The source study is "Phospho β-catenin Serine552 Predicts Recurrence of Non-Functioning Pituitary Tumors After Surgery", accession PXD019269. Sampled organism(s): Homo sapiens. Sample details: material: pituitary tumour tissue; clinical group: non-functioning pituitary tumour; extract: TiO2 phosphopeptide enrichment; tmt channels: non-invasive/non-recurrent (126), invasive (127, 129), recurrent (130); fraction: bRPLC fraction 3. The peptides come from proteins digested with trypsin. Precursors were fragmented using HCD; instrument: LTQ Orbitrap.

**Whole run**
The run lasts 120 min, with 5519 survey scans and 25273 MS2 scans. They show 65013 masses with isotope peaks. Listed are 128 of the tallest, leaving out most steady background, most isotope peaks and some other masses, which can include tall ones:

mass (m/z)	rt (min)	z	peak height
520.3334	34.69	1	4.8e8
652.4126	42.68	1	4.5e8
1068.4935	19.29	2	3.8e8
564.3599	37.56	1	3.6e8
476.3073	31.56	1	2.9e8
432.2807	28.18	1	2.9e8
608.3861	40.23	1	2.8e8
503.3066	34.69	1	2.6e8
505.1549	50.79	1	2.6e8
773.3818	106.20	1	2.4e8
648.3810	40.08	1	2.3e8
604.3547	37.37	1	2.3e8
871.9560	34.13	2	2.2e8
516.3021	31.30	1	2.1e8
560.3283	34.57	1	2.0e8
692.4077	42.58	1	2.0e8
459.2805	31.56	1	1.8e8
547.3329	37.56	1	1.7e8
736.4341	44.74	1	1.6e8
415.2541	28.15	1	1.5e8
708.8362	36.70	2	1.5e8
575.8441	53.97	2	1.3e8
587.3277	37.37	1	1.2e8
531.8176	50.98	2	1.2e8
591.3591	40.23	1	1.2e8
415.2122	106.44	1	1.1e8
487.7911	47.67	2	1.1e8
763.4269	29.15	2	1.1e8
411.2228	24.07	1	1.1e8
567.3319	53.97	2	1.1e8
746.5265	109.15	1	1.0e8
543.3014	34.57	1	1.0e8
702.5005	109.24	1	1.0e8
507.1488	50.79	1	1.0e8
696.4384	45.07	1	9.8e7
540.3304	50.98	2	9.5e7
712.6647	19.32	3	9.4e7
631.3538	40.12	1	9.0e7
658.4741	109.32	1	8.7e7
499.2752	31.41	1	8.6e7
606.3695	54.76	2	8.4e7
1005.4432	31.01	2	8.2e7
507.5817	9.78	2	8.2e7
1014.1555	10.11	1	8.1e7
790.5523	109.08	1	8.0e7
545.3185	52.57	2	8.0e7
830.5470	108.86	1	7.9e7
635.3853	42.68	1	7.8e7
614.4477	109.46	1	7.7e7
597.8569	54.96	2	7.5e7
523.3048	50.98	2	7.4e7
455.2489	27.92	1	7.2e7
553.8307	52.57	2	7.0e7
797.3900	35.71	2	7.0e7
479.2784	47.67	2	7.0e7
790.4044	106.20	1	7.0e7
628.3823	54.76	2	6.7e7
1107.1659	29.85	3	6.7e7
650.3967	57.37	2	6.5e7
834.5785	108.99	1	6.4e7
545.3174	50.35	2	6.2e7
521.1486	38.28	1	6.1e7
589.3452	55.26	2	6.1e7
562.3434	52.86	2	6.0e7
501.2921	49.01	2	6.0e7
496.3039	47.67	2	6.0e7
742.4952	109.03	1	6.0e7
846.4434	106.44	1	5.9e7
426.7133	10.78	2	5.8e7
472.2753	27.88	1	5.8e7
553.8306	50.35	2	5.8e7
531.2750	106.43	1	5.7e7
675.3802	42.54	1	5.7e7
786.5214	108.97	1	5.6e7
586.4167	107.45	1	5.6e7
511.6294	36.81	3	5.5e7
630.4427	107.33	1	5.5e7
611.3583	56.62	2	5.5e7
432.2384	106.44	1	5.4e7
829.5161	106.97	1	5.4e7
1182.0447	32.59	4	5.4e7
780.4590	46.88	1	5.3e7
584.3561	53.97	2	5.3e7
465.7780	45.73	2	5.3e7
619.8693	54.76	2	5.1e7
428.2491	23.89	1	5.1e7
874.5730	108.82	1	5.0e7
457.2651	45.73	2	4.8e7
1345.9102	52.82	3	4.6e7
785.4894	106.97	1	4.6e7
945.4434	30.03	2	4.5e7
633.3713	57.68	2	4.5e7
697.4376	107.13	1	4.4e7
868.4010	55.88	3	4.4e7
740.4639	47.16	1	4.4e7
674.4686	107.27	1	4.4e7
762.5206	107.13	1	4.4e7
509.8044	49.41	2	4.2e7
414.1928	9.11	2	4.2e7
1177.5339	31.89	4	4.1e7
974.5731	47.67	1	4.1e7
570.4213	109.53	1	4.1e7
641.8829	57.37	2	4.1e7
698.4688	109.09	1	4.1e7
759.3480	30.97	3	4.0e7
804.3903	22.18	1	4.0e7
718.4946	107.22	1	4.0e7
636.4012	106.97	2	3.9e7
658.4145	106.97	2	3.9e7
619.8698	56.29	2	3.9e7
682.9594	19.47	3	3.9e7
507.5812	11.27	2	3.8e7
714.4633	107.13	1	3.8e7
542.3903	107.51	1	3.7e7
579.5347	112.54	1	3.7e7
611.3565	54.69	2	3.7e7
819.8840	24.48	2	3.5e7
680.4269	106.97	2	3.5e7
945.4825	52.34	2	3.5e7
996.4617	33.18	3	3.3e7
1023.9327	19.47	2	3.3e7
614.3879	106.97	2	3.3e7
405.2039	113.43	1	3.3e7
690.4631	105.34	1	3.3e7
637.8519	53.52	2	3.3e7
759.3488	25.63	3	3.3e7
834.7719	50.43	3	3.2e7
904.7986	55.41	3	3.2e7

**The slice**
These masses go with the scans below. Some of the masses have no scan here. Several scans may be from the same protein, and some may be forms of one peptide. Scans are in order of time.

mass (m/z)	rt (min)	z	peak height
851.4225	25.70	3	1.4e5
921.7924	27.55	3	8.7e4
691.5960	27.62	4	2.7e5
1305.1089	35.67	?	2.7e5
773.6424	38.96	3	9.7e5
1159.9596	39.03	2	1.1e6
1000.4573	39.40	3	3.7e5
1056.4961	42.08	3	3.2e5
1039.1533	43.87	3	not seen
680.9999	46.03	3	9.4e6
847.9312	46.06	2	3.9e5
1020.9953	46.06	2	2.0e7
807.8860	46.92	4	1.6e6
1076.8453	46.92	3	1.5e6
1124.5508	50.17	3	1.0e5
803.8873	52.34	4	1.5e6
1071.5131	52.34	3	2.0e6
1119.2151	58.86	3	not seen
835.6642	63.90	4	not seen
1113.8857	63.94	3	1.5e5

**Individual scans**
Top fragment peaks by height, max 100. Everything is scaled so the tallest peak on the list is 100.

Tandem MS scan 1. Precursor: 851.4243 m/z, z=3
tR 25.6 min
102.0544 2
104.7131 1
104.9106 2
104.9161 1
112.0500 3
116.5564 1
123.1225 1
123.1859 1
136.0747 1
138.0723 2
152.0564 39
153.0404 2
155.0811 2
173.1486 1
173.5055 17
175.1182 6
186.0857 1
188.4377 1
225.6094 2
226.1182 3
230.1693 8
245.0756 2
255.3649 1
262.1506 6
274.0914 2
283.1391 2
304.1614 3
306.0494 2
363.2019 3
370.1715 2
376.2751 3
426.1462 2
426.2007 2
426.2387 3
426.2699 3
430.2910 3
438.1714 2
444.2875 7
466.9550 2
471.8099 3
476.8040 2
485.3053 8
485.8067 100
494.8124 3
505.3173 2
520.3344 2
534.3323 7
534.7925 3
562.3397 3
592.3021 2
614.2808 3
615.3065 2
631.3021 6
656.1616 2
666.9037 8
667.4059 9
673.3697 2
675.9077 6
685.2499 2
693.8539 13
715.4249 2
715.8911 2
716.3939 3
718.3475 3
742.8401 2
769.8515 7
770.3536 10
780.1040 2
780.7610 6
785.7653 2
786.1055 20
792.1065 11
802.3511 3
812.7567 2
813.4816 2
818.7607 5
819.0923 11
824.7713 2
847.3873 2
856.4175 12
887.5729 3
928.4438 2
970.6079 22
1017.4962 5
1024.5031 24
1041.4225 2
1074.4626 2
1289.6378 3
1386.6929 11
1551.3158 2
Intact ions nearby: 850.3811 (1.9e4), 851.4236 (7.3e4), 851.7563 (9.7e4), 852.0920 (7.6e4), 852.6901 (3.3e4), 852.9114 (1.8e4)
Proposed peptide: [TMT6plex]-AK[TMT6plex]TQT[Phospho]PPVS[Phospho]PAPQPTEER
Confidence: high, 90%
Not ruled out: nothing close
Protein: Src substrate cortactin (CTTN, Q14247)
Identified fragments:
imm E 102.0544
y1 175.1182
internal PQ 226.1182
intact tag 230.1693
y2 304.1614
b4++ 444.2875
b5-H3PO4++ 485.8067
b6-H3PO4++ 534.3323
b5++ 534.7925
y5-NH3 614.2808
y5 631.3021
y13-H3PO4++ 693.8539
b9-H3PO4++ 715.8911
b9-H3PO4++ isotope 716.3939
y13++ 742.8401
precursor-H3PO4+++ 818.7607
precursor-H3PO4+++ isotope 819.0923
y7 856.4175
b4 887.5729
b5-H3PO4 970.6079
y9 1024.5031
y12-H3PO4 1289.6378
y13-H3PO4 1386.6929

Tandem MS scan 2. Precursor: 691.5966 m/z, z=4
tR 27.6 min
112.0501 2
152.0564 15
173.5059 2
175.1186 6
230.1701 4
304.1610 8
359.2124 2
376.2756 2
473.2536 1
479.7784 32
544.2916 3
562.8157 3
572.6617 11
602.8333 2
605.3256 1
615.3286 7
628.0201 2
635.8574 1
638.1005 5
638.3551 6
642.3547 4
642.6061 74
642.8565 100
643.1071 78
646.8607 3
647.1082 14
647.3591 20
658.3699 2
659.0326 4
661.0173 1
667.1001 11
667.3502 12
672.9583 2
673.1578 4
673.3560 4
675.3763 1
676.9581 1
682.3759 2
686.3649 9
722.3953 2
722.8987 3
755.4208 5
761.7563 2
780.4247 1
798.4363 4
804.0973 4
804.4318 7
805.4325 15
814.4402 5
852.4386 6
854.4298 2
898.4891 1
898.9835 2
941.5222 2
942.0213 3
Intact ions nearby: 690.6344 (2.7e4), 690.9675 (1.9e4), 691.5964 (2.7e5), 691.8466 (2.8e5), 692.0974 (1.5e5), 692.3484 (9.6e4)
Proposed peptide: [TMT6plex]-ENAAAPS[Phospho]PVRAPAPS[Phospho]PAK[TMT6plex]EER
Confidence: very high, 99%
Not ruled out: nothing close
Protein: Paralemmin-1 (PALM, O75781)
Identified fragments:
y1 175.1186
intact tag 230.1701
y2 304.1610
b1 359.2124
b2 473.2536
y6++ 479.7784
b3 544.2916
y8-H3PO4++ 562.8157
b10-H3PO4++ 602.8333
y14+++ 605.3256
b4 615.3286
b11-H3PO4++ 638.3551
y10-H3PO4++ 646.8607
a5 658.3699
precursor-H3PO4++++ 667.1001
precursor-H3PO4++++ isotope 667.3502
y11-H3PO4++ 682.3759
b5 686.3649
b13-H3PO4++ 722.3953
b13-H3PO4++ isotope 722.8987
b7-H3PO4 852.4386
b15-H3PO4++ 854.4298
y6-NH3 941.5222

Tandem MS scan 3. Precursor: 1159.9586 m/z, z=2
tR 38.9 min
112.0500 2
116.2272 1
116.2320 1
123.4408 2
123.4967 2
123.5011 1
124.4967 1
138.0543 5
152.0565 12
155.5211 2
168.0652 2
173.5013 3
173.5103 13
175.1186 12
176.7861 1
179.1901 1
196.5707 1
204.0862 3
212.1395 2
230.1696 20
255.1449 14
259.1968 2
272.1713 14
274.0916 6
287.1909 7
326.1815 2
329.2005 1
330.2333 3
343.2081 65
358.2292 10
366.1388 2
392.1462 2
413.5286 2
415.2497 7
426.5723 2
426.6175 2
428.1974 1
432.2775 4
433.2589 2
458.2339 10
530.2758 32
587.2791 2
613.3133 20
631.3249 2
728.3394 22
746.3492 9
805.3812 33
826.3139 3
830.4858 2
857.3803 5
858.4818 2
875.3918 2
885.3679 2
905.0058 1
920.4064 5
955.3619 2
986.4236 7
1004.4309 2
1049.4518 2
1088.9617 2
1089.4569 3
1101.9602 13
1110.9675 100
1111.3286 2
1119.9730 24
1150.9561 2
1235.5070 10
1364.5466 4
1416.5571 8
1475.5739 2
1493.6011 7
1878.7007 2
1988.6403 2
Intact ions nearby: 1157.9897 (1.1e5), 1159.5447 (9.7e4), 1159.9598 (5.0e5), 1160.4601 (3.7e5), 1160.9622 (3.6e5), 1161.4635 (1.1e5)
Proposed peptide: [TMT6plex]-GAGDT[Phospho]DEEGEEDAFEDAPR
Confidence: very high, 99%
Not ruled out: nothing close
Protein: Formin-2 (FMN2, Q9NZ56)
Identified fragments:
y1 175.1186
intact tag 230.1696
y2-NH3 255.1449
a1 259.1968
y2 272.1713
b1 287.1909
y3-NH3 326.1815
a2 330.2333
y3 343.2081
b2 358.2292
internal FED 392.1462
b3 415.2497
y4 458.2339
b4 530.2758
y5 587.2791
b5-H3PO4 613.3133
b6-H3PO4 728.3394
y7 805.3812
b6 826.3139
b7-H3PO4 857.3803
y8 920.4064
b7 955.3619
b8-H3PO4 986.4236
y9 1049.4518
precursor-H3PO4++ 1110.9675
precursor-H2O++ 1150.9561
y11 1235.5070
y12 1364.5466
b12-H3PO4 1416.5571
y13 1493.6011

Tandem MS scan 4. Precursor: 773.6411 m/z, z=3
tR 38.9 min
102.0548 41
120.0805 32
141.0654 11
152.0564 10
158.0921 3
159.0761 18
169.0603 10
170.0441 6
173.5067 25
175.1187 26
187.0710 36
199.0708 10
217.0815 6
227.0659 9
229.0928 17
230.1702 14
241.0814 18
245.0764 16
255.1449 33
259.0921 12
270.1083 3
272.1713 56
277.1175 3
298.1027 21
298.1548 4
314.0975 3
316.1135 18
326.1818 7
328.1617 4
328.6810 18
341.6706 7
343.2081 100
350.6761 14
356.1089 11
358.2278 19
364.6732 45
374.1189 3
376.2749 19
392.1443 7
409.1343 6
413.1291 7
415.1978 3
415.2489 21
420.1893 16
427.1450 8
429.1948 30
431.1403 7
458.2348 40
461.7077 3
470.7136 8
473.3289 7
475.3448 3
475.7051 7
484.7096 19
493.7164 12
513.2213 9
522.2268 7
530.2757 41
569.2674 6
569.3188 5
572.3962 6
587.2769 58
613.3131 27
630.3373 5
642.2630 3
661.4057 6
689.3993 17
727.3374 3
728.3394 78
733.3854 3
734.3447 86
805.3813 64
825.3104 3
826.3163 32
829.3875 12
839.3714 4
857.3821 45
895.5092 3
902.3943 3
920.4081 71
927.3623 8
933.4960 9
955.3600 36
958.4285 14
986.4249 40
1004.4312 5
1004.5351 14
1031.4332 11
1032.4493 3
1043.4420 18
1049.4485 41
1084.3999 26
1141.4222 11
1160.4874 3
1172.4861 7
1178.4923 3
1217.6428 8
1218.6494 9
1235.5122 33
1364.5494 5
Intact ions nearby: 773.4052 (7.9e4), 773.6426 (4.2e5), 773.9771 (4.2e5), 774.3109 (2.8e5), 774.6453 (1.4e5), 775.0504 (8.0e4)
The same neutral mass as scan 3, in a different charge state and at about the same time. Shared peaks include scan 3's y3, y4, y5, y7, y8, y9, y11 and y12.
Proposed peptide: [TMT6plex]-GAGDT[Phospho]DEEGEEDAFEDAPR
Confidence: very high, 99%
Not ruled out: nothing close
Protein: Formin-2 (FMN2, Q9NZ56)
Identified fragments:
imm E 102.0548
imm F 120.0805
y1-NH3 158.0921
internal EG-CO 159.0761
internal EG-H2O 169.0603
y1 175.1187
internal EG 187.0710
internal DE-CO 217.0815
internal DE-H2O 227.0659
intact tag 230.1702
internal EE-H2O 241.0814
internal DE 245.0764
y2-NH3 255.1449
internal EE 259.0921
y2 272.1713
internal FE 277.1175
internal EEG-H2O 298.1027
internal EEG 316.1135
y3-NH3 326.1818
y3 343.2081
internal DEE-H2O 356.1089
b2 358.2278
internal DEE 374.1189
internal FED 392.1443
b3 415.2489
internal DEEG 431.1403
y4 458.2348
b4 530.2757
y5-H2O 569.2674
y5 587.2769
b5-H3PO4 613.3131
b6-H3PO4 728.3394
y6 734.3447
y7 805.3813
b6 826.3163
b7-H3PO4 857.3821
y8-H2O 902.3943
y8 920.4081
a7 927.3623
b7 955.3600
b8-H3PO4 986.4249
y9-H2O 1031.4332
b9-H3PO4 1043.4420
y9 1049.4485
b8 1084.3999
b9 1141.4222
y10-H2O 1160.4874
b10-H3PO4 1172.4861
y10 1178.4923
y11 1235.5122
y12 1364.5494

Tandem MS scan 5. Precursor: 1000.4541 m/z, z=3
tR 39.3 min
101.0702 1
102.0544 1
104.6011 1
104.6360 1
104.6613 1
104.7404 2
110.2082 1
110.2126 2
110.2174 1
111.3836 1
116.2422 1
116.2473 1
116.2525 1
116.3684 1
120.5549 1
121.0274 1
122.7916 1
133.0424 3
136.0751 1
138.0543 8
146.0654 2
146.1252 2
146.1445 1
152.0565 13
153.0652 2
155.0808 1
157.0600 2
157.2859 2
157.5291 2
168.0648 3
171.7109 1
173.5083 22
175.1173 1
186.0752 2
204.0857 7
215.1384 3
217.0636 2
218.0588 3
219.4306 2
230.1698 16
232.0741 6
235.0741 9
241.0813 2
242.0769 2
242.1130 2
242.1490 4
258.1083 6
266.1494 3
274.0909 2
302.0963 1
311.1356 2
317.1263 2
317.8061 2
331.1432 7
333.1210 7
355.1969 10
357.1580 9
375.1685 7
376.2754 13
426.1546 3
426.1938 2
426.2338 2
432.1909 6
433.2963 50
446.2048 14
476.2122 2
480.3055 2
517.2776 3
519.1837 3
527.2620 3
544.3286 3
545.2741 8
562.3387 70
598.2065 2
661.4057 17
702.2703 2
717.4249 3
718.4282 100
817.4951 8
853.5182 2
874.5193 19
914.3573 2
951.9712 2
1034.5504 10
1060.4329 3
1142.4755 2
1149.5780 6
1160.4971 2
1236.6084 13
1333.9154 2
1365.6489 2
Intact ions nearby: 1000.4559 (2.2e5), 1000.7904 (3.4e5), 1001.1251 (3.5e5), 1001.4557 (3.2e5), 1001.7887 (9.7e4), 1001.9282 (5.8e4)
Proposed peptide: LTC[Carbamidomethyl]AVGDGGNDVSM[Oxidation]IQESDC[Carbamidomethyl]GVGVEGK[TMT6plex]
Confidence: very high, 99%
Not ruled out: nothing close
Protein: Probable phospholipid-transporting ATPase IIA (ATP9A, O75110)
Identified fragments:
imm Q 101.0702
imm E 102.0544
imm C(cam) 133.0424
b2 215.1384
internal SM[Oxidation]-H2O 217.0636
internal C[Carbamidomethyl]G 218.0588
intact tag 230.1698
internal C[Carbamidomethyl]A 232.0741
internal SM[Oxidation] 235.0741
internal IQ 242.1490
internal QE 258.1083
internal C[Carbamidomethyl]GV 317.1263
internal C[Carbamidomethyl]AV 331.1432
internal TC[Carbamidomethyl]A 333.1210
b3-H2O 357.1580
b3 375.1685
y1 376.2754
internal TC[Carbamidomethyl]AV 432.1909
y2 433.2963
b4 446.2048
a5 517.2776
b5-H2O 527.2620
y3-H2O 544.3286
b5 545.2741
y3 562.3387
y4 661.4057
y5 718.4282
y6 817.4951
y7 874.5193
y8 1034.5504
b11 1060.4329
b12-NH3 1142.4755
y9 1149.5780
y10 1236.6084
y11 1365.6489

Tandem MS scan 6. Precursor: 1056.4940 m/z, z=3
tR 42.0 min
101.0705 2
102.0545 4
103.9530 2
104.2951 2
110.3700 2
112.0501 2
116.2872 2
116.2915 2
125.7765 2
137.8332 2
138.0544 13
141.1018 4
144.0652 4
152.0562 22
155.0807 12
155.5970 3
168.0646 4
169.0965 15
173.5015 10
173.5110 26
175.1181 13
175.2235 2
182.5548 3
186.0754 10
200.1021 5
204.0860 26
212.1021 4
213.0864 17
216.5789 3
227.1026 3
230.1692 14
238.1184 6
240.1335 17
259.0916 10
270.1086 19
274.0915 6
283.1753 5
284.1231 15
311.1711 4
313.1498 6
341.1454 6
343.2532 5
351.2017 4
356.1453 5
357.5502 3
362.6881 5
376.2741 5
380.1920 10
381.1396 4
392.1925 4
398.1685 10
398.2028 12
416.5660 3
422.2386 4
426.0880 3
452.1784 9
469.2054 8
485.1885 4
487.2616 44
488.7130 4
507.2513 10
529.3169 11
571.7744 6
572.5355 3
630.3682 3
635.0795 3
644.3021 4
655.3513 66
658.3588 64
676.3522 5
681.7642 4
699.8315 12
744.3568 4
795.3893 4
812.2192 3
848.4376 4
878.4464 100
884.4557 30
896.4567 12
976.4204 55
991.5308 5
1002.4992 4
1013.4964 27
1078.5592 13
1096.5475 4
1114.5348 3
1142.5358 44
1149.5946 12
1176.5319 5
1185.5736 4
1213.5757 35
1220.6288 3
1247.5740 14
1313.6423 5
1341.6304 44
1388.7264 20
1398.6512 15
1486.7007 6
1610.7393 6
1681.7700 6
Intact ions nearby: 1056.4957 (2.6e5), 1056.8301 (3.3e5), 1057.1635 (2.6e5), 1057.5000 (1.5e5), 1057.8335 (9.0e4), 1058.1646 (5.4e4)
Proposed peptide: [TMT6plex]-LGEEPEEEAQGPDAPAAASLPGS[Phospho]PAPSQR
Confidence: very high, 99%
Not ruled out: nothing close
Protein: Formin-2 (FMN2, Q9NZ56)
Identified fragments:
imm Q 101.0705
imm E 102.0545
internal AP-CO 141.1018
internal GP 155.0807
internal AP 169.0965
y1 175.1181
internal AQ 200.1021
internal PD 213.0864
internal EP 227.1026
intact tag 230.1692
internal APA 240.1335
internal EE 259.0916
internal GPD 270.1086
internal PDA 284.1231
internal APAA 311.1711
internal PSQ 313.1498
internal GPDA 341.1454
b1 343.2532
internal EEP 356.1453
y7-H3PO4++ 362.6881
internal QGPD 398.1685
internal PAAAS 398.2028
internal EEPE 485.1885
y4 487.2616
y9++ 488.7130
b3 529.3169
a4 630.3682
y6 655.3513
b4 658.3588
y9-H3PO4 878.4464
b6 884.4557
y9 976.4204
y10-H3PO4 991.5308
b7 1013.4964
y11-H3PO4 1078.5592
b8 1142.5358
y12-H3PO4 1149.5946
y11 1176.5319
a9 1185.5736
b9 1213.5757
y13-H3PO4 1220.6288
y12 1247.5740
a10 1313.6423
b10 1341.6304
y15-H3PO4 1388.7264
b11 1398.6512
y15 1486.7007
b13 1610.7393
b14 1681.7700

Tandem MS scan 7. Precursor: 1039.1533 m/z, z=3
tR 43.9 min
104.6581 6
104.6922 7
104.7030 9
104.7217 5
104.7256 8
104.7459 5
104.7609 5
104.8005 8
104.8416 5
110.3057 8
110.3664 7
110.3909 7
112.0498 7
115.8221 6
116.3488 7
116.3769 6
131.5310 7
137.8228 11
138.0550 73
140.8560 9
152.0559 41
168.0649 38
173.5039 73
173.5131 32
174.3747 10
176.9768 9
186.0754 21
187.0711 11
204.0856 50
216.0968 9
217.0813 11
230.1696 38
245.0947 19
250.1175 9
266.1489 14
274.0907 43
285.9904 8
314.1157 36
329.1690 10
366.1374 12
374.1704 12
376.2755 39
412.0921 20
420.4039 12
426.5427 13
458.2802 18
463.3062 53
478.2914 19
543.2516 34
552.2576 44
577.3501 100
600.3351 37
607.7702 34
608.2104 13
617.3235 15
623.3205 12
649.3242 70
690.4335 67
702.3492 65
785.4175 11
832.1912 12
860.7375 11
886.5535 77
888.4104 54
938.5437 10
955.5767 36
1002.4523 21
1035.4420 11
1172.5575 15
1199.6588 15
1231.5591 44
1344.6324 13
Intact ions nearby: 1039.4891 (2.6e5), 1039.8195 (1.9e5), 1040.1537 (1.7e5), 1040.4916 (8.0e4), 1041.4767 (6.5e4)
Proposed peptide: [TMT6plex]-IDEDGENTQIEDTEPM[Oxidation]S[Phospho]PVLNSK[TMT6plex]
Confidence: very high, 99%
Not ruled out: nothing close
Protein: TP53-binding protein 1 (TP53BP1, Q12888)
Identified fragments:
internal GE 187.0711
internal NT 216.0968
internal DT 217.0813
intact tag 230.1696
internal PM[Oxidation] 245.0947
y1 376.2755
internal PM[Oxidation]S[Phospho] 412.0921
b2 458.2802
y2 463.3062
y7-H3PO4++ 478.2914
y3 577.3501
y9-H3PO4++ 600.3351
internal PM[Oxidation]S[Phospho]PV 608.2104
y9-CH4SO++ 617.3235
y9++ 649.3242
y4 690.4335
b4 702.3492
y6 886.5535
b6 888.4104
y7-H3PO4 955.5767
b7 1002.4523
y9-H3PO4 1199.6588
b9 1231.5591
b10 1344.6324

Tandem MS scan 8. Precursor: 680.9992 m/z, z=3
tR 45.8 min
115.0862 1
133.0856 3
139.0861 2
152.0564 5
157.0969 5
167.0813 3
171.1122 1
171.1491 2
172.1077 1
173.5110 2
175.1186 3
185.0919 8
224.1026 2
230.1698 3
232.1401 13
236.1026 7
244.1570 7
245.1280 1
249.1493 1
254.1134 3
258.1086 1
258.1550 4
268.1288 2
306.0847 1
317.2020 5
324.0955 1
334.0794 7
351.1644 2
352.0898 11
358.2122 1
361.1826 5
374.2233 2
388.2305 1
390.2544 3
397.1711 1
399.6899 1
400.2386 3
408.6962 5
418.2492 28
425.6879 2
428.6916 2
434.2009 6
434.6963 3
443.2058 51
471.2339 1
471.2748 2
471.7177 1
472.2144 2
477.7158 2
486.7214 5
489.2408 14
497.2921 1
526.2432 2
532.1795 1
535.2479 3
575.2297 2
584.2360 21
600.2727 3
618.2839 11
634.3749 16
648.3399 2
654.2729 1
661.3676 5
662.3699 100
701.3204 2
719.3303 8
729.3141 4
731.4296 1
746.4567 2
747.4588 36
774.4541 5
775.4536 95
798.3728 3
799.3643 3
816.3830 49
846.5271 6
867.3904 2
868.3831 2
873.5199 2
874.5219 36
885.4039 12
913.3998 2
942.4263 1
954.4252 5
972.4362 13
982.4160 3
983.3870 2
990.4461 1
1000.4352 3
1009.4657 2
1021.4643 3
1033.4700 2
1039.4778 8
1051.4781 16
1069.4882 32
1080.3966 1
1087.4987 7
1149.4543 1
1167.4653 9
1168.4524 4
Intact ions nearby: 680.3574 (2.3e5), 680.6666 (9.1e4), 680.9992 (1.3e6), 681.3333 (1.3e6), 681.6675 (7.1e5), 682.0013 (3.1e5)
Proposed peptide: [TMT6plex]-STPFIVPSS[Phospho]PTEQEGR
Confidence: very high, 99%
Not ruled out: nothing close
Protein: TP53-binding protein 1 (TP53BP1, Q12888)
Identified fragments:
internal PS-CO 157.0969
internal PS-H2O 167.0813
y1 175.1186
internal PS 185.0919
intact tag 230.1698
y2 232.1401
internal PF 245.1280
internal EQ 258.1086
b1 317.2020
internal PSS[Phospho]-H2O 334.0794
y6-H2O++ 351.1644
internal PSS[Phospho] 352.0898
internal PFI 358.2122
y3 361.1826
a2 390.2544
y7-H2O++ 399.6899
b2-H2O 400.2386
y7++ 408.6962
b2 418.2492
y8-H3PO4++ 443.2058
y4-H2O 471.2339
y4-NH3 472.2144
y9-H3PO4++ 486.7214
y4 489.2408
b3-H2O 497.2921
y10-H3PO4++ 535.2479
y10-H2O++ 575.2297
y10++ 584.2360
y5-H2O 600.2727
y5 618.2839
a4 634.3749
precursor-H3PO4+++ 648.3399
b4 662.3699
y6-H2O 701.3204
y6 719.3303
a5 747.4588
b5 775.4536
y7-H2O 798.3728
y7-NH3 799.3643
y7 816.3830
a6 846.5271
b6 874.5219
y8-H3PO4 885.4039
y9-H3PO4 972.4362
y8 983.3870
y10-H3PO4 1069.4882
y10-H2O 1149.4543
y10 1167.4653

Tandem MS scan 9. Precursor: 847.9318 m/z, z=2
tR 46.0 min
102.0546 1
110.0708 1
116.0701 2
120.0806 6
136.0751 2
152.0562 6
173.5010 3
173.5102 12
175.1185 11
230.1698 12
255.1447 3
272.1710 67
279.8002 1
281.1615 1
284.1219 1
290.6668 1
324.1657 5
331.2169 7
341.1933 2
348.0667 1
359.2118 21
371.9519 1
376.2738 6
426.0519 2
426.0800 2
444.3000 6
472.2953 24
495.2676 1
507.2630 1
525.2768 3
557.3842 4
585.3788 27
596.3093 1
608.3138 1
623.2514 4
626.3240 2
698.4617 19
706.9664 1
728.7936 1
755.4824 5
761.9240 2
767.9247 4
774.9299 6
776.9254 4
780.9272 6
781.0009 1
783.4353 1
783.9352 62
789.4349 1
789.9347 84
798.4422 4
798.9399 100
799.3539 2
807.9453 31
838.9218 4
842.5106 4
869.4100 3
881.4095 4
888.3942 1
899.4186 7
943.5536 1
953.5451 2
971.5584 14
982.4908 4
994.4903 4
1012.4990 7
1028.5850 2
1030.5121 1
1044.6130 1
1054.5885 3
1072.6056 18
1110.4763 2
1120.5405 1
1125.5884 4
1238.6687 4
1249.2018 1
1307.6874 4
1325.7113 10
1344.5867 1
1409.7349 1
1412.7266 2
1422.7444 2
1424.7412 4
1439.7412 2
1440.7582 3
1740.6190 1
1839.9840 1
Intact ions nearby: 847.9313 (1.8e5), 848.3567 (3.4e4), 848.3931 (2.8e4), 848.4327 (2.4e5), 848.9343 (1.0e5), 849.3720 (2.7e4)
Proposed peptide: [TMT6plex]-ELILGSETPSS[Phospho]PR
Confidence: very high, 98%
Not ruled out: nothing close
Protein: Adrenocortical dysplasia protein homolog (ACD, Q96AP0)
Identified fragments:
imm E 102.0546
y1 175.1185
intact tag 230.1698
y2-NH3 255.1447
y2 272.1710
a1 331.2169
y3-H3PO4 341.1933
b1 359.2118
a2 444.3000
b2 472.2953
y5-H3PO4 525.2768
a3 557.3842
b3 585.3788
y5 623.2514
y6-H3PO4 626.3240
b4 698.4617
b5 755.4824
precursor-H3PO4++ 798.9399
precursor-H2O++ 838.9218
b6 842.5106
y9-H3PO4 899.4186
b7-H2O 953.5451
b7 971.5584
y10-H3PO4 1012.4990
a8 1044.6130
b8-H2O 1054.5885
b8 1072.6056
y10 1110.4763
y11-H3PO4 1125.5884
b10-H2O 1238.6687
b11-H3PO4 1325.7113

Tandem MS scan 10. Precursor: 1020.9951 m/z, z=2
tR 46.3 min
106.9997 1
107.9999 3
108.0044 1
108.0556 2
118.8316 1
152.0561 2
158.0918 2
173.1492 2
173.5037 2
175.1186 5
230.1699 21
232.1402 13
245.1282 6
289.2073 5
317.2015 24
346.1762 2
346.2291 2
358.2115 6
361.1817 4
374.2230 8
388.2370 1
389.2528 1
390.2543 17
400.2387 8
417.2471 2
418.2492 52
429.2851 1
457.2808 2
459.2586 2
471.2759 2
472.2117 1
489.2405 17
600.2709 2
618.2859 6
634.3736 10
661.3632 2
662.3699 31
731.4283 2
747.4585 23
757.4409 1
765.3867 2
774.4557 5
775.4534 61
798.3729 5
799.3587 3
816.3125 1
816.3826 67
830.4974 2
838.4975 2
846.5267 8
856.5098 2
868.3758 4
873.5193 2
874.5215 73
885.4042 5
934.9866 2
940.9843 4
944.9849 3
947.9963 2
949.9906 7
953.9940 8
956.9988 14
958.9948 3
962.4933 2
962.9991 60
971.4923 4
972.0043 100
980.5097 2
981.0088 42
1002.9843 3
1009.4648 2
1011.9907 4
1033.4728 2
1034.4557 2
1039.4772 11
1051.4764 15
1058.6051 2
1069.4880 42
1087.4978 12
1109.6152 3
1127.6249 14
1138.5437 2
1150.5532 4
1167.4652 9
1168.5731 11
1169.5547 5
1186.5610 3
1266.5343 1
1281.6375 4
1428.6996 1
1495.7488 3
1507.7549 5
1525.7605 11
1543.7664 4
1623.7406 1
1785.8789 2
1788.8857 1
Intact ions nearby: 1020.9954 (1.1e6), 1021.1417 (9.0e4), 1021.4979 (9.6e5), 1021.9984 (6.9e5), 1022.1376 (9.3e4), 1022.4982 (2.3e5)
Same neutral mass as scan 8, at another charge and at about the same time. Shared peaks include that scan's b6, y1, y2, y3, y4, y5, y7 and y10.
Proposed peptide: [TMT6plex]-STPFIVPSS[Phospho]PTEQEGR
Confidence: very high, 99%
Not ruled out: nothing close
Protein: TP53-binding protein 1 (TP53BP1, Q12888)
Identified fragments:
y1-NH3 158.0918
y1 175.1186
intact tag 230.1699
y2 232.1402
internal PF 245.1282
a1 289.2073
b1 317.2015
internal TPF 346.1762
internal PFI 358.2115
y3 361.1817
a2 390.2543
b2-H2O 400.2387
b2 418.2492
internal PFIV 457.2808
internal TPFI 459.2586
y4-NH3 472.2117
y4 489.2405
y5-H2O 600.2709
y5 618.2859
a4 634.3736
b4 662.3699
a5 747.4585
b5-H2O 757.4409
b5 775.4534
y7-H2O 798.3729
y7-NH3 799.3587
y7 816.3826
a6 846.5267
b6-H2O 856.5098
b6 874.5215
y8-H3PO4 885.4042
precursor-H3PO4++ 972.0043
precursor-H2O++ 1011.9907
b8 1058.6051
y10-H3PO4 1069.4880
b9-H3PO4 1127.6249
y10 1167.4652
y11 1266.5343
y12-H3PO4 1281.6375
y13-H3PO4 1428.6996
y14-H3PO4 1525.7605
y14 1623.7406

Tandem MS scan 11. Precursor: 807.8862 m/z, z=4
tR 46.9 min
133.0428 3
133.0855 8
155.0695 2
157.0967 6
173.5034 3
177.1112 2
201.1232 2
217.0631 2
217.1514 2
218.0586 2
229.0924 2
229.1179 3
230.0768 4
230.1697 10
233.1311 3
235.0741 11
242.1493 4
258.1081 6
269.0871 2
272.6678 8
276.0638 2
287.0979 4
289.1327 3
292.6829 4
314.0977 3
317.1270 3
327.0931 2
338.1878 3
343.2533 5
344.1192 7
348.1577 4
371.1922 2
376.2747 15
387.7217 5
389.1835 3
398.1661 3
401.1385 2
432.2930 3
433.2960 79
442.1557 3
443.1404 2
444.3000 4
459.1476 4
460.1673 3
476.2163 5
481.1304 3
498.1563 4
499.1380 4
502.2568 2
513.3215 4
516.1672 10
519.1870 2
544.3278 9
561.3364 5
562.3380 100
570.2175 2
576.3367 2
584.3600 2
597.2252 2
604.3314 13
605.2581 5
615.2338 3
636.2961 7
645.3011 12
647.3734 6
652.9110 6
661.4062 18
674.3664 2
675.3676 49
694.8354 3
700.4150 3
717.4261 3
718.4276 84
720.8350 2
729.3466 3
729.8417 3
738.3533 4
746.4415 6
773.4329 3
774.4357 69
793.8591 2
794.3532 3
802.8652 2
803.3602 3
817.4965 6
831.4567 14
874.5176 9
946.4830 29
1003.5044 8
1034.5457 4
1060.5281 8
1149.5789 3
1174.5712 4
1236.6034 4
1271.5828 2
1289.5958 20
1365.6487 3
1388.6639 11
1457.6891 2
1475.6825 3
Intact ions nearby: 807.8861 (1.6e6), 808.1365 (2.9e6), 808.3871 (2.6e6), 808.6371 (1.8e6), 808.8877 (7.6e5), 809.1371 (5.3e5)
Compared with scan 5, the neutral mass is about 229.18 Da heavier. The peaks in common include that scan's y4, y5, y6, y7, y8, y9, y10 and y11. Moved by the same mass: that scan's b3 to 604.3314, b4 to 675.3676, b5 to 774.4357, b11 to 1289.5958.
Proposed peptide: [TMT6plex]-LTC[Carbamidomethyl]AVGDGGNDVSM[Oxidation]IQESDC[Carbamidomethyl]GVGVEGK[TMT6plex]
Confidence: very high, 99%
Not ruled out: nothing close
Protein: Probable phospholipid-transporting ATPase IIA (ATP9A, O75110)
Identified fragments:
imm C(cam) 133.0428
internal VG 157.0967
internal VE-CO 201.1232
internal SM[Oxidation]-H2O 217.0631
y2++ 217.1514
internal C[Carbamidomethyl]G 218.0586
internal GGN 229.0924
internal VE 229.1179
internal ND 230.0768
intact tag 230.1697
internal SM[Oxidation] 235.0741
internal IQ 242.1493
internal QE 258.1081
y3-H2O++ 272.6678
internal DC[Carbamidomethyl] 276.0638
internal GND 287.0979
internal C[Carbamidomethyl]GV 317.1270
b1 343.2533
internal DGGN 344.1192
internal SM[Oxidation]I 348.1577
internal IQE 371.1922
y1 376.2747
internal M[Oxidation]IQ 389.1835
y2 433.2960
b2 444.3000
internal QESD 460.1673
internal SM[Oxidation]IQ 476.2163
y3-H2O 544.3278
y3 562.3380
a3 576.3367
b3 604.3314
a4 647.3734
y4 661.4062
b4 675.3676
y5-H2O 700.4150
y5 718.4276
y12-H2O++ 738.3533
a5 746.4415
b5 774.4357
y6 817.4965
b6 831.4567
y7 874.5176
b7 946.4830
b8 1003.5044
y8 1034.5457
b9 1060.5281
y9 1149.5789
b10 1174.5712
y10 1236.6034
b11-H2O 1271.5828
b11 1289.5958
y11 1365.6487
b12 1388.6639
b13-H2O 1457.6891
b13 1475.6825

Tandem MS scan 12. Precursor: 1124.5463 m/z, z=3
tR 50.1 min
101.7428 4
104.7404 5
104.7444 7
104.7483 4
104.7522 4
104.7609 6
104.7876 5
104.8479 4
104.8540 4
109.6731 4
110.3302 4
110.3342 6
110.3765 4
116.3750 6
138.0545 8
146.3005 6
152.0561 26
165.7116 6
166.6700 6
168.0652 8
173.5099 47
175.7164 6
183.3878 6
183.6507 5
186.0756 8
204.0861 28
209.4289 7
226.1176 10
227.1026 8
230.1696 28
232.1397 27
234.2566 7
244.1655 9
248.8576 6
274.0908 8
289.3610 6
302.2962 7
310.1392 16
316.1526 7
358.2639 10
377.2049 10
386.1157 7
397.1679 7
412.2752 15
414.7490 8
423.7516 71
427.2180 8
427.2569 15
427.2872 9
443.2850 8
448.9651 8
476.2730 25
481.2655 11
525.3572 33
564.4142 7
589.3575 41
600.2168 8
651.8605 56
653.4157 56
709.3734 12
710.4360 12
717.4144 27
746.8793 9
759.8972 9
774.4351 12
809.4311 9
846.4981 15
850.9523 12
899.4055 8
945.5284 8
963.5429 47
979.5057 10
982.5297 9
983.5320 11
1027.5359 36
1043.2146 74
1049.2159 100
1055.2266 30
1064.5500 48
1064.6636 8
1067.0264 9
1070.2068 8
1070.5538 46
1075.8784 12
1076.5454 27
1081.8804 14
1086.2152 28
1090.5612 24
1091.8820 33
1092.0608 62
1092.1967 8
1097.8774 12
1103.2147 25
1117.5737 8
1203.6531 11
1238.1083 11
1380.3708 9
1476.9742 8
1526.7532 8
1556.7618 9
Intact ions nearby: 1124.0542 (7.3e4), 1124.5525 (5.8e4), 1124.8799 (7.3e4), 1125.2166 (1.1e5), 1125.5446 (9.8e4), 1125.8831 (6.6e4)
Proposed peptide: [TMT6plex]-M[Oxidation]VIQGPSS[Phospho]PQGEAM[Oxidation]VTDVLEDQK[TMT6plex]EGR
Confidence: moderate, 70%
Not ruled out: [TMT6plex]-M[Oxidation]VIQGPS[Phospho]SPQGEAM[Oxidation]VTDVLEDQK[TMT6plex]EGR, very low, 30%
The doubt is over which residue is modified.
Protein: TP53-binding protein 1 (TP53BP1, Q12888)
Identified fragments, assuming the first:
intact tag 230.1696
y2 232.1397
b1 377.2049
b2-CH4SO 412.2752
y5-H2O++ 414.7490
y5++ 423.7516
b2 476.2730
y6++ 481.2655
b3-CH4SO 525.3572
b3 589.3575
y9++ 651.8605
b4-CH4SO 653.4157
y10++ 709.3734
b5-CH4SO 710.4360
b4 717.4144
y11++ 759.8972
b5 774.4351
y12++ 809.4311
y5 846.4981
b8-H3PO4 1027.5359
y17-NH3++ 1067.0264
y7 1090.5612
precursor-H3PO4+++ 1091.8820
precursor-CH4SO+++ 1103.2147
y8 1203.6531

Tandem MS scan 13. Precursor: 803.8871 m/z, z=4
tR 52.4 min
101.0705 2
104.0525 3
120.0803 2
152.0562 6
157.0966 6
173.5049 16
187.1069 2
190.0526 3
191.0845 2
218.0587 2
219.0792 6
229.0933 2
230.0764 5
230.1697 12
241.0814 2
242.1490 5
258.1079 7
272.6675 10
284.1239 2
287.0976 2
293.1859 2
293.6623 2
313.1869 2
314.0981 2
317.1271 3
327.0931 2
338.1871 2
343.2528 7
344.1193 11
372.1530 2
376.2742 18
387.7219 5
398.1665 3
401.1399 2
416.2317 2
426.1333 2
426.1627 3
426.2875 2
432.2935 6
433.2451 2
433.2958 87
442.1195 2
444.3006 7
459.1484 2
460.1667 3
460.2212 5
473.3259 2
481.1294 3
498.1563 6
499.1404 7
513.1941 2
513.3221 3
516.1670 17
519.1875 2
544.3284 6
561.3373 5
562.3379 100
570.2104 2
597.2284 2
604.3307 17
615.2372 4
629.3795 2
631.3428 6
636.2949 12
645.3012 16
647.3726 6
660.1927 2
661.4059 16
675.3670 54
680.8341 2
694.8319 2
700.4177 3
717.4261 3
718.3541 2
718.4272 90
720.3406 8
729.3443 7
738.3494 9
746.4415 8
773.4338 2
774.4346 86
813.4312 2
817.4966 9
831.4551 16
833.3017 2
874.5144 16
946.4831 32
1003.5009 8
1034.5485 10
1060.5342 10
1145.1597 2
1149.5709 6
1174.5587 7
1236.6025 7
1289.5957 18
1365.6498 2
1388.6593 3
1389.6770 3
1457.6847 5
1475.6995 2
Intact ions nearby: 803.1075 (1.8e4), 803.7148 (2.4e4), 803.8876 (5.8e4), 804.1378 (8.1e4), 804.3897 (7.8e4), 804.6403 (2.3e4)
Compared with scan 11, the neutral mass is about 16.00 Da lighter. Shared peaks include scan 11's y4, y5, y6, y7, y8, y9, y10 and y11.
Proposed peptide: [TMT6plex]-LTC[Carbamidomethyl]AVGDGGNDVSMIQESDC[Carbamidomethyl]GVGVEGK[TMT6plex]
Confidence: very high, 99%
Not ruled out: nothing close
Protein: Probable phospholipid-transporting ATPase IIA (ATP9A, O75110)
Identified fragments:
imm Q 101.0705
imm M 104.0525
internal VG 157.0966
internal VS 187.1069
internal SM-CO 191.0845
internal C[Carbamidomethyl]G 218.0587
internal SM 219.0792
internal GGN 229.0933
internal ND 230.0764
intact tag 230.1697
internal IQ 242.1490
internal QE 258.1079
y3-H2O++ 272.6675
internal GND 287.0976
internal GVGV 313.1869
internal C[Carbamidomethyl]GV 317.1271
b1 343.2528
internal DGGN 344.1193
y1 376.2742
b2-H2O 426.2875
y2 433.2958
b2 444.3006
internal QESD 460.1667
internal SMIQ 460.2212
y3-H2O 544.3284
y3 562.3379
b3 604.3307
a4 647.3726
y4 661.4059
b4 675.3670
y5-H2O 700.4177
y5 718.4272
y12-H2O++ 738.3494
a5 746.4415
b5 774.4346
y6 817.4966
b6 831.4551
y7 874.5144
b7 946.4831
b8 1003.5009
y8 1034.5485
b9 1060.5342
y9 1149.5709
b10 1174.5587
y10 1236.6025
b11 1289.5957
y11 1365.6498
b12 1388.6593
b13-H2O 1457.6847
b13 1475.6995

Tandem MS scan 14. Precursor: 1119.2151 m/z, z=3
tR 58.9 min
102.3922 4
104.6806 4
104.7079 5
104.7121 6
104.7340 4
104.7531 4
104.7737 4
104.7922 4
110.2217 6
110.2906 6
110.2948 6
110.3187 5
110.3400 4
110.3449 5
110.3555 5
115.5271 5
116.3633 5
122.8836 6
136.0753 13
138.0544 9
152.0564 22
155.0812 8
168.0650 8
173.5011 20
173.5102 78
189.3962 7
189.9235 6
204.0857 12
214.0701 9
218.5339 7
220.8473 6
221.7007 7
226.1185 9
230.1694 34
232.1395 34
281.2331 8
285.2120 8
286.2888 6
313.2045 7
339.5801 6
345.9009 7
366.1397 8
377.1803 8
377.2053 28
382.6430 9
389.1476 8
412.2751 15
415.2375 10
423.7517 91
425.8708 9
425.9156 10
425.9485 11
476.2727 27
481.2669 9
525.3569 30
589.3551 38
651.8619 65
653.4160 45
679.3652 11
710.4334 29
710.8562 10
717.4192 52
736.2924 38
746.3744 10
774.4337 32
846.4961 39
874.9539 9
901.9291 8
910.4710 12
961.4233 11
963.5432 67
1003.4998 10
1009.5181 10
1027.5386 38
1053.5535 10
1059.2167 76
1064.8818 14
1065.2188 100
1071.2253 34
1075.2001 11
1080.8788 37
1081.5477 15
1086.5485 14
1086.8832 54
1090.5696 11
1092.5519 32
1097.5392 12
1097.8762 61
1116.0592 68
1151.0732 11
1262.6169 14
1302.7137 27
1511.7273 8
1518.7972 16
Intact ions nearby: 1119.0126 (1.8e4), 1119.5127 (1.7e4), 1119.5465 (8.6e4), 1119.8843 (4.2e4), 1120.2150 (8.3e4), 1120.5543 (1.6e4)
Proposed peptide: [TMT6plex]-M[Oxidation]VIQGPSS[Phospho]PQGEAMVTDVLEDQK[TMT6plex]EGR
Confidence: moderate, 80%
Not ruled out: [TMT6plex]-M[Oxidation]VIQGPS[Phospho]SPQGEAMVTDVLEDQK[TMT6plex]EGR, very low, 20%
The doubt is over which residue is modified.
Protein: TP53-binding protein 1 (TP53BP1, Q12888)
Identified fragments, assuming the first:
intact tag 230.1694
y2 232.1395
b1 377.2053
internal GEAM 389.1476
b2-CH4SO 412.2751
y5-NH3++ 415.2375
y5++ 423.7517
b2 476.2727
y6++ 481.2669
b3-CH4SO 525.3569
b3 589.3551
y9++ 651.8619
b4-CH4SO 653.4160
b5-CH4SO 710.4334
b4 717.4192
b5 774.4337
y5 846.4961
y13++ 874.9539
y14++ 910.4710
y16++ 1003.4998
b8-H3PO4 1027.5386
precursor-H3PO4+++ 1086.5485
y7 1090.5696
precursor-CH4SO+++ 1097.8762
y18++ 1116.0592
y9 1302.7137
y11 1518.7972

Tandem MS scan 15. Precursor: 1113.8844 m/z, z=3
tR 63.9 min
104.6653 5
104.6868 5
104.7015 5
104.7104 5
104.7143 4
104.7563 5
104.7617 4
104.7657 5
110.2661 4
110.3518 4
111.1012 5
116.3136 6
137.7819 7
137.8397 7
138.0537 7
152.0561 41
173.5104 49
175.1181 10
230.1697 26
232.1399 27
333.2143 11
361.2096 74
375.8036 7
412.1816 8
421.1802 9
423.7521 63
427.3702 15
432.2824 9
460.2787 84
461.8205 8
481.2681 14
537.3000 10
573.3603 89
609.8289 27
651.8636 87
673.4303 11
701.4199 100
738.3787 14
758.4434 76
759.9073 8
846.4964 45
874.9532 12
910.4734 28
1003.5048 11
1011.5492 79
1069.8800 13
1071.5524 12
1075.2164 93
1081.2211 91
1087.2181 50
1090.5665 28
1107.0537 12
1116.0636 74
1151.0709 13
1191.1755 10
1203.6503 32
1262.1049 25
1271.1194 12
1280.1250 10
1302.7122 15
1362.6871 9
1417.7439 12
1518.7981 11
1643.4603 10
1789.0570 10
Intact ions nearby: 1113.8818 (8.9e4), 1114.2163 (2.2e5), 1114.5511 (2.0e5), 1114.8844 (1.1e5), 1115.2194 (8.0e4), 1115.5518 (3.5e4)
Proposed peptide: [TMT6plex]-MVIQGPSS[Phospho]PQGEAMVTDVLEDQK[TMT6plex]EGR
Confidence: moderate, 80%
Not ruled out: [TMT6plex]-MVIQGPS[Phospho]SPQGEAMVTDVLEDQK[TMT6plex]EGR, very low, 15%
The doubt is over which residue is modified.
Protein: TP53-binding protein 1 (TP53BP1, Q12888)
Identified fragments, assuming the first:
y1 175.1181
intact tag 230.1697
y2 232.1399
a1 333.2143
b1 361.2096
internal PQGE 412.1816
y5++ 423.7521
a2 432.2824
b2 460.2787
y6++ 481.2681
b3 573.3603
y9++ 651.8636
a4 673.4303
b4 701.4199
b5 758.4434
y11++ 759.9073
y5 846.4964
y13++ 874.9532
y14++ 910.4734
y16++ 1003.5048
b8-H3PO4 1011.5492
precursor-H3PO4+++ 1081.2211
y7 1090.5665
y18-H2O++ 1107.0537
y18++ 1116.0636
y8 1203.6503
y22-H3PO4++ 1271.1194
y9 1302.7122
y10 1417.7439
y11 1518.7981

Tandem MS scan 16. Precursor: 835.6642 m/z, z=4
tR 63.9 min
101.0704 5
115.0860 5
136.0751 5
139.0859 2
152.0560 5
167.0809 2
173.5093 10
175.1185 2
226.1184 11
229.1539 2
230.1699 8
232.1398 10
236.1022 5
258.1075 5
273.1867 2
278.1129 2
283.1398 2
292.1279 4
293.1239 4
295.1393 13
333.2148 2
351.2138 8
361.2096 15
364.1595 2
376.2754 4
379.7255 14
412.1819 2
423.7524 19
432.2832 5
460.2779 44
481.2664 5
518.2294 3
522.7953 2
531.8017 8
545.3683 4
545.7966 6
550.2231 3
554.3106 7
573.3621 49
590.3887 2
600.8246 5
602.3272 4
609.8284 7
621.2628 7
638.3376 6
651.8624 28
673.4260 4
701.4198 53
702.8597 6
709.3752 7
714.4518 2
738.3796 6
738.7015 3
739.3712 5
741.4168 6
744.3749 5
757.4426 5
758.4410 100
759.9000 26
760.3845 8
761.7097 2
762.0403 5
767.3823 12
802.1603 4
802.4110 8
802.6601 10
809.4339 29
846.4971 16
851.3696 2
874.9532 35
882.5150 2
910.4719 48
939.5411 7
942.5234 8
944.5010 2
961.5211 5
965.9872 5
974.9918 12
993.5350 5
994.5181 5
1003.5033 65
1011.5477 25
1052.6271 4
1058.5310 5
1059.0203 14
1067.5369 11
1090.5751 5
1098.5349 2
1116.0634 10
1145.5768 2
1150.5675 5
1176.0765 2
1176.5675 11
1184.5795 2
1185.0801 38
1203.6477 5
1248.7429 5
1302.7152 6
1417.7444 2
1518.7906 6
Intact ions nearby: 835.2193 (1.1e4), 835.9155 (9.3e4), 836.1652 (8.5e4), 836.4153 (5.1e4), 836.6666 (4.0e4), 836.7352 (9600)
Proposed peptide: [TMT6plex]-MVIQGPSS[Phospho]PQGEAMVTDVLEDQK[TMT6plex]EGR
Confidence: very high, 98%
Not ruled out: nothing close
Protein: TP53-binding protein 1 (TP53BP1, Q12888)
Identified fragments:
imm Q 101.0704
y1 175.1185
internal PQ 226.1184
intact tag 230.1699
y2 232.1398
internal GEA 258.1075
internal QGP 283.1398
a1 333.2148
y4-NH3++ 351.2138
b1 361.2096
internal PQGE 412.1819
y5++ 423.7524
a2 432.2832
b2 460.2779
y6++ 481.2664
a3 545.3683
b3 573.3621
y8++ 602.3272
y9++ 651.8624
a4 673.4260
b4 701.4198
y10++ 709.3752
b5-NH3 741.4168
y18+++ 744.3749
b5 758.4410
y11++ 759.9000
y12++ 809.4339
y5 846.4971
y13++ 874.9532
y14++ 910.4719
b7 942.5234
y6-NH3 944.5010
y6 961.5211
y15-H2O++ 965.9872
y15++ 974.9918
y16++ 1003.5033
b8-H3PO4 1011.5477
y17-H2O++ 1058.5310
y17-NH3++ 1059.0203
y17++ 1067.5369
y7 1090.5751
y18++ 1116.0634
y19-H3PO4++ 1150.5675
y8 1203.6477
y9 1302.7152
y10 1417.7444
y11 1518.7906

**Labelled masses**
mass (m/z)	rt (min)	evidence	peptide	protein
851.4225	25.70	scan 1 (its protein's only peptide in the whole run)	[TMT6plex]-AK[TMT6plex]TQT[Phospho]PPVS[Phospho]PAPQPTEER	CTTN (rests on one peptide)
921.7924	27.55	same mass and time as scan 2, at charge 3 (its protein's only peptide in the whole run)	[TMT6plex]-ENAAAPS[Phospho]PVRAPAPS[Phospho]PAK[TMT6plex]EER	PALM (rests on one peptide)
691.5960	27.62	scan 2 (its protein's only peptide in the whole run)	[TMT6plex]-ENAAAPS[Phospho]PVRAPAPS[Phospho]PAK[TMT6plex]EER	PALM (rests on one peptide)
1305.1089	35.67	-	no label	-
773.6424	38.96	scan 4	[TMT6plex]-GAGDT[Phospho]DEEGEEDAFEDAPR	FMN2
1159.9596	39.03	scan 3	[TMT6plex]-GAGDT[Phospho]DEEGEEDAFEDAPR	FMN2
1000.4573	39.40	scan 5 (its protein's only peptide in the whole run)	LTC[Carbamidomethyl]AVGDGGNDVSM[Oxidation]IQESDC[Carbamidomethyl]GVGVEGK[TMT6plex]	ATP9A (rests on one peptide)
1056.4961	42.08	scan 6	[TMT6plex]-LGEEPEEEAQGPDAPAAASLPGS[Phospho]PAPSQR	FMN2
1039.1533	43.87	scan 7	[TMT6plex]-IDEDGENTQIEDTEPM[Oxidation]S[Phospho]PVLNSK[TMT6plex]	TP53BP1
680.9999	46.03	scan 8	[TMT6plex]-STPFIVPSS[Phospho]PTEQEGR	TP53BP1
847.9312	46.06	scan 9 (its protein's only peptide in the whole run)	[TMT6plex]-ELILGSETPSS[Phospho]PR	ACD (rests on one peptide)
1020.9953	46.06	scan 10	[TMT6plex]-STPFIVPSS[Phospho]PTEQEGR	TP53BP1
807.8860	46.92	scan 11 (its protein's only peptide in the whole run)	[TMT6plex]-LTC[Carbamidomethyl]AVGDGGNDVSM[Oxidation]IQESDC[Carbamidomethyl]GVGVEGK[TMT6plex]	ATP9A (rests on one peptide)
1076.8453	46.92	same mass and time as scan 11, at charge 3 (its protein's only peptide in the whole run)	[TMT6plex]-LTC[Carbamidomethyl]AVGDGGNDVSM[Oxidation]IQESDC[Carbamidomethyl]GVGVEGK[TMT6plex]	ATP9A (rests on one peptide)
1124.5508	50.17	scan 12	[TMT6plex]-M[Oxidation]VIQGPSS[Phospho]PQGEAM[Oxidation]VTDVLEDQK[TMT6plex]EGR (site uncertain)	TP53BP1
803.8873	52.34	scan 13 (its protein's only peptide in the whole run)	[TMT6plex]-LTC[Carbamidomethyl]AVGDGGNDVSMIQESDC[Carbamidomethyl]GVGVEGK[TMT6plex]	ATP9A (rests on one peptide)
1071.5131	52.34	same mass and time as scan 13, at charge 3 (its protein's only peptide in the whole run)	[TMT6plex]-LTC[Carbamidomethyl]AVGDGGNDVSMIQESDC[Carbamidomethyl]GVGVEGK[TMT6plex]	ATP9A (rests on one peptide)
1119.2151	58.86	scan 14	[TMT6plex]-M[Oxidation]VIQGPSS[Phospho]PQGEAMVTDVLEDQK[TMT6plex]EGR (site uncertain)	TP53BP1
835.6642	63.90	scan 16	[TMT6plex]-MVIQGPSS[Phospho]PQGEAMVTDVLEDQK[TMT6plex]EGR	TP53BP1
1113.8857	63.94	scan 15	[TMT6plex]-MVIQGPSS[Phospho]PQGEAMVTDVLEDQK[TMT6plex]EGR (site uncertain)	TP53BP1

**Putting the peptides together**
- Scans 3, 4 and 6: 2 peptides of Formin-2 (FMN2, Q9NZ56). These scans cover residues 341-359 and 378-406 of its 1722 residues.
- Scans 7, 8, 10, 12, 14, 15 and 16: 3 peptides of TP53-binding protein 1 (TP53BP1, Q12888). These scans cover residues 372-387, 536-558 and 1107-1132 of its 1972 residues.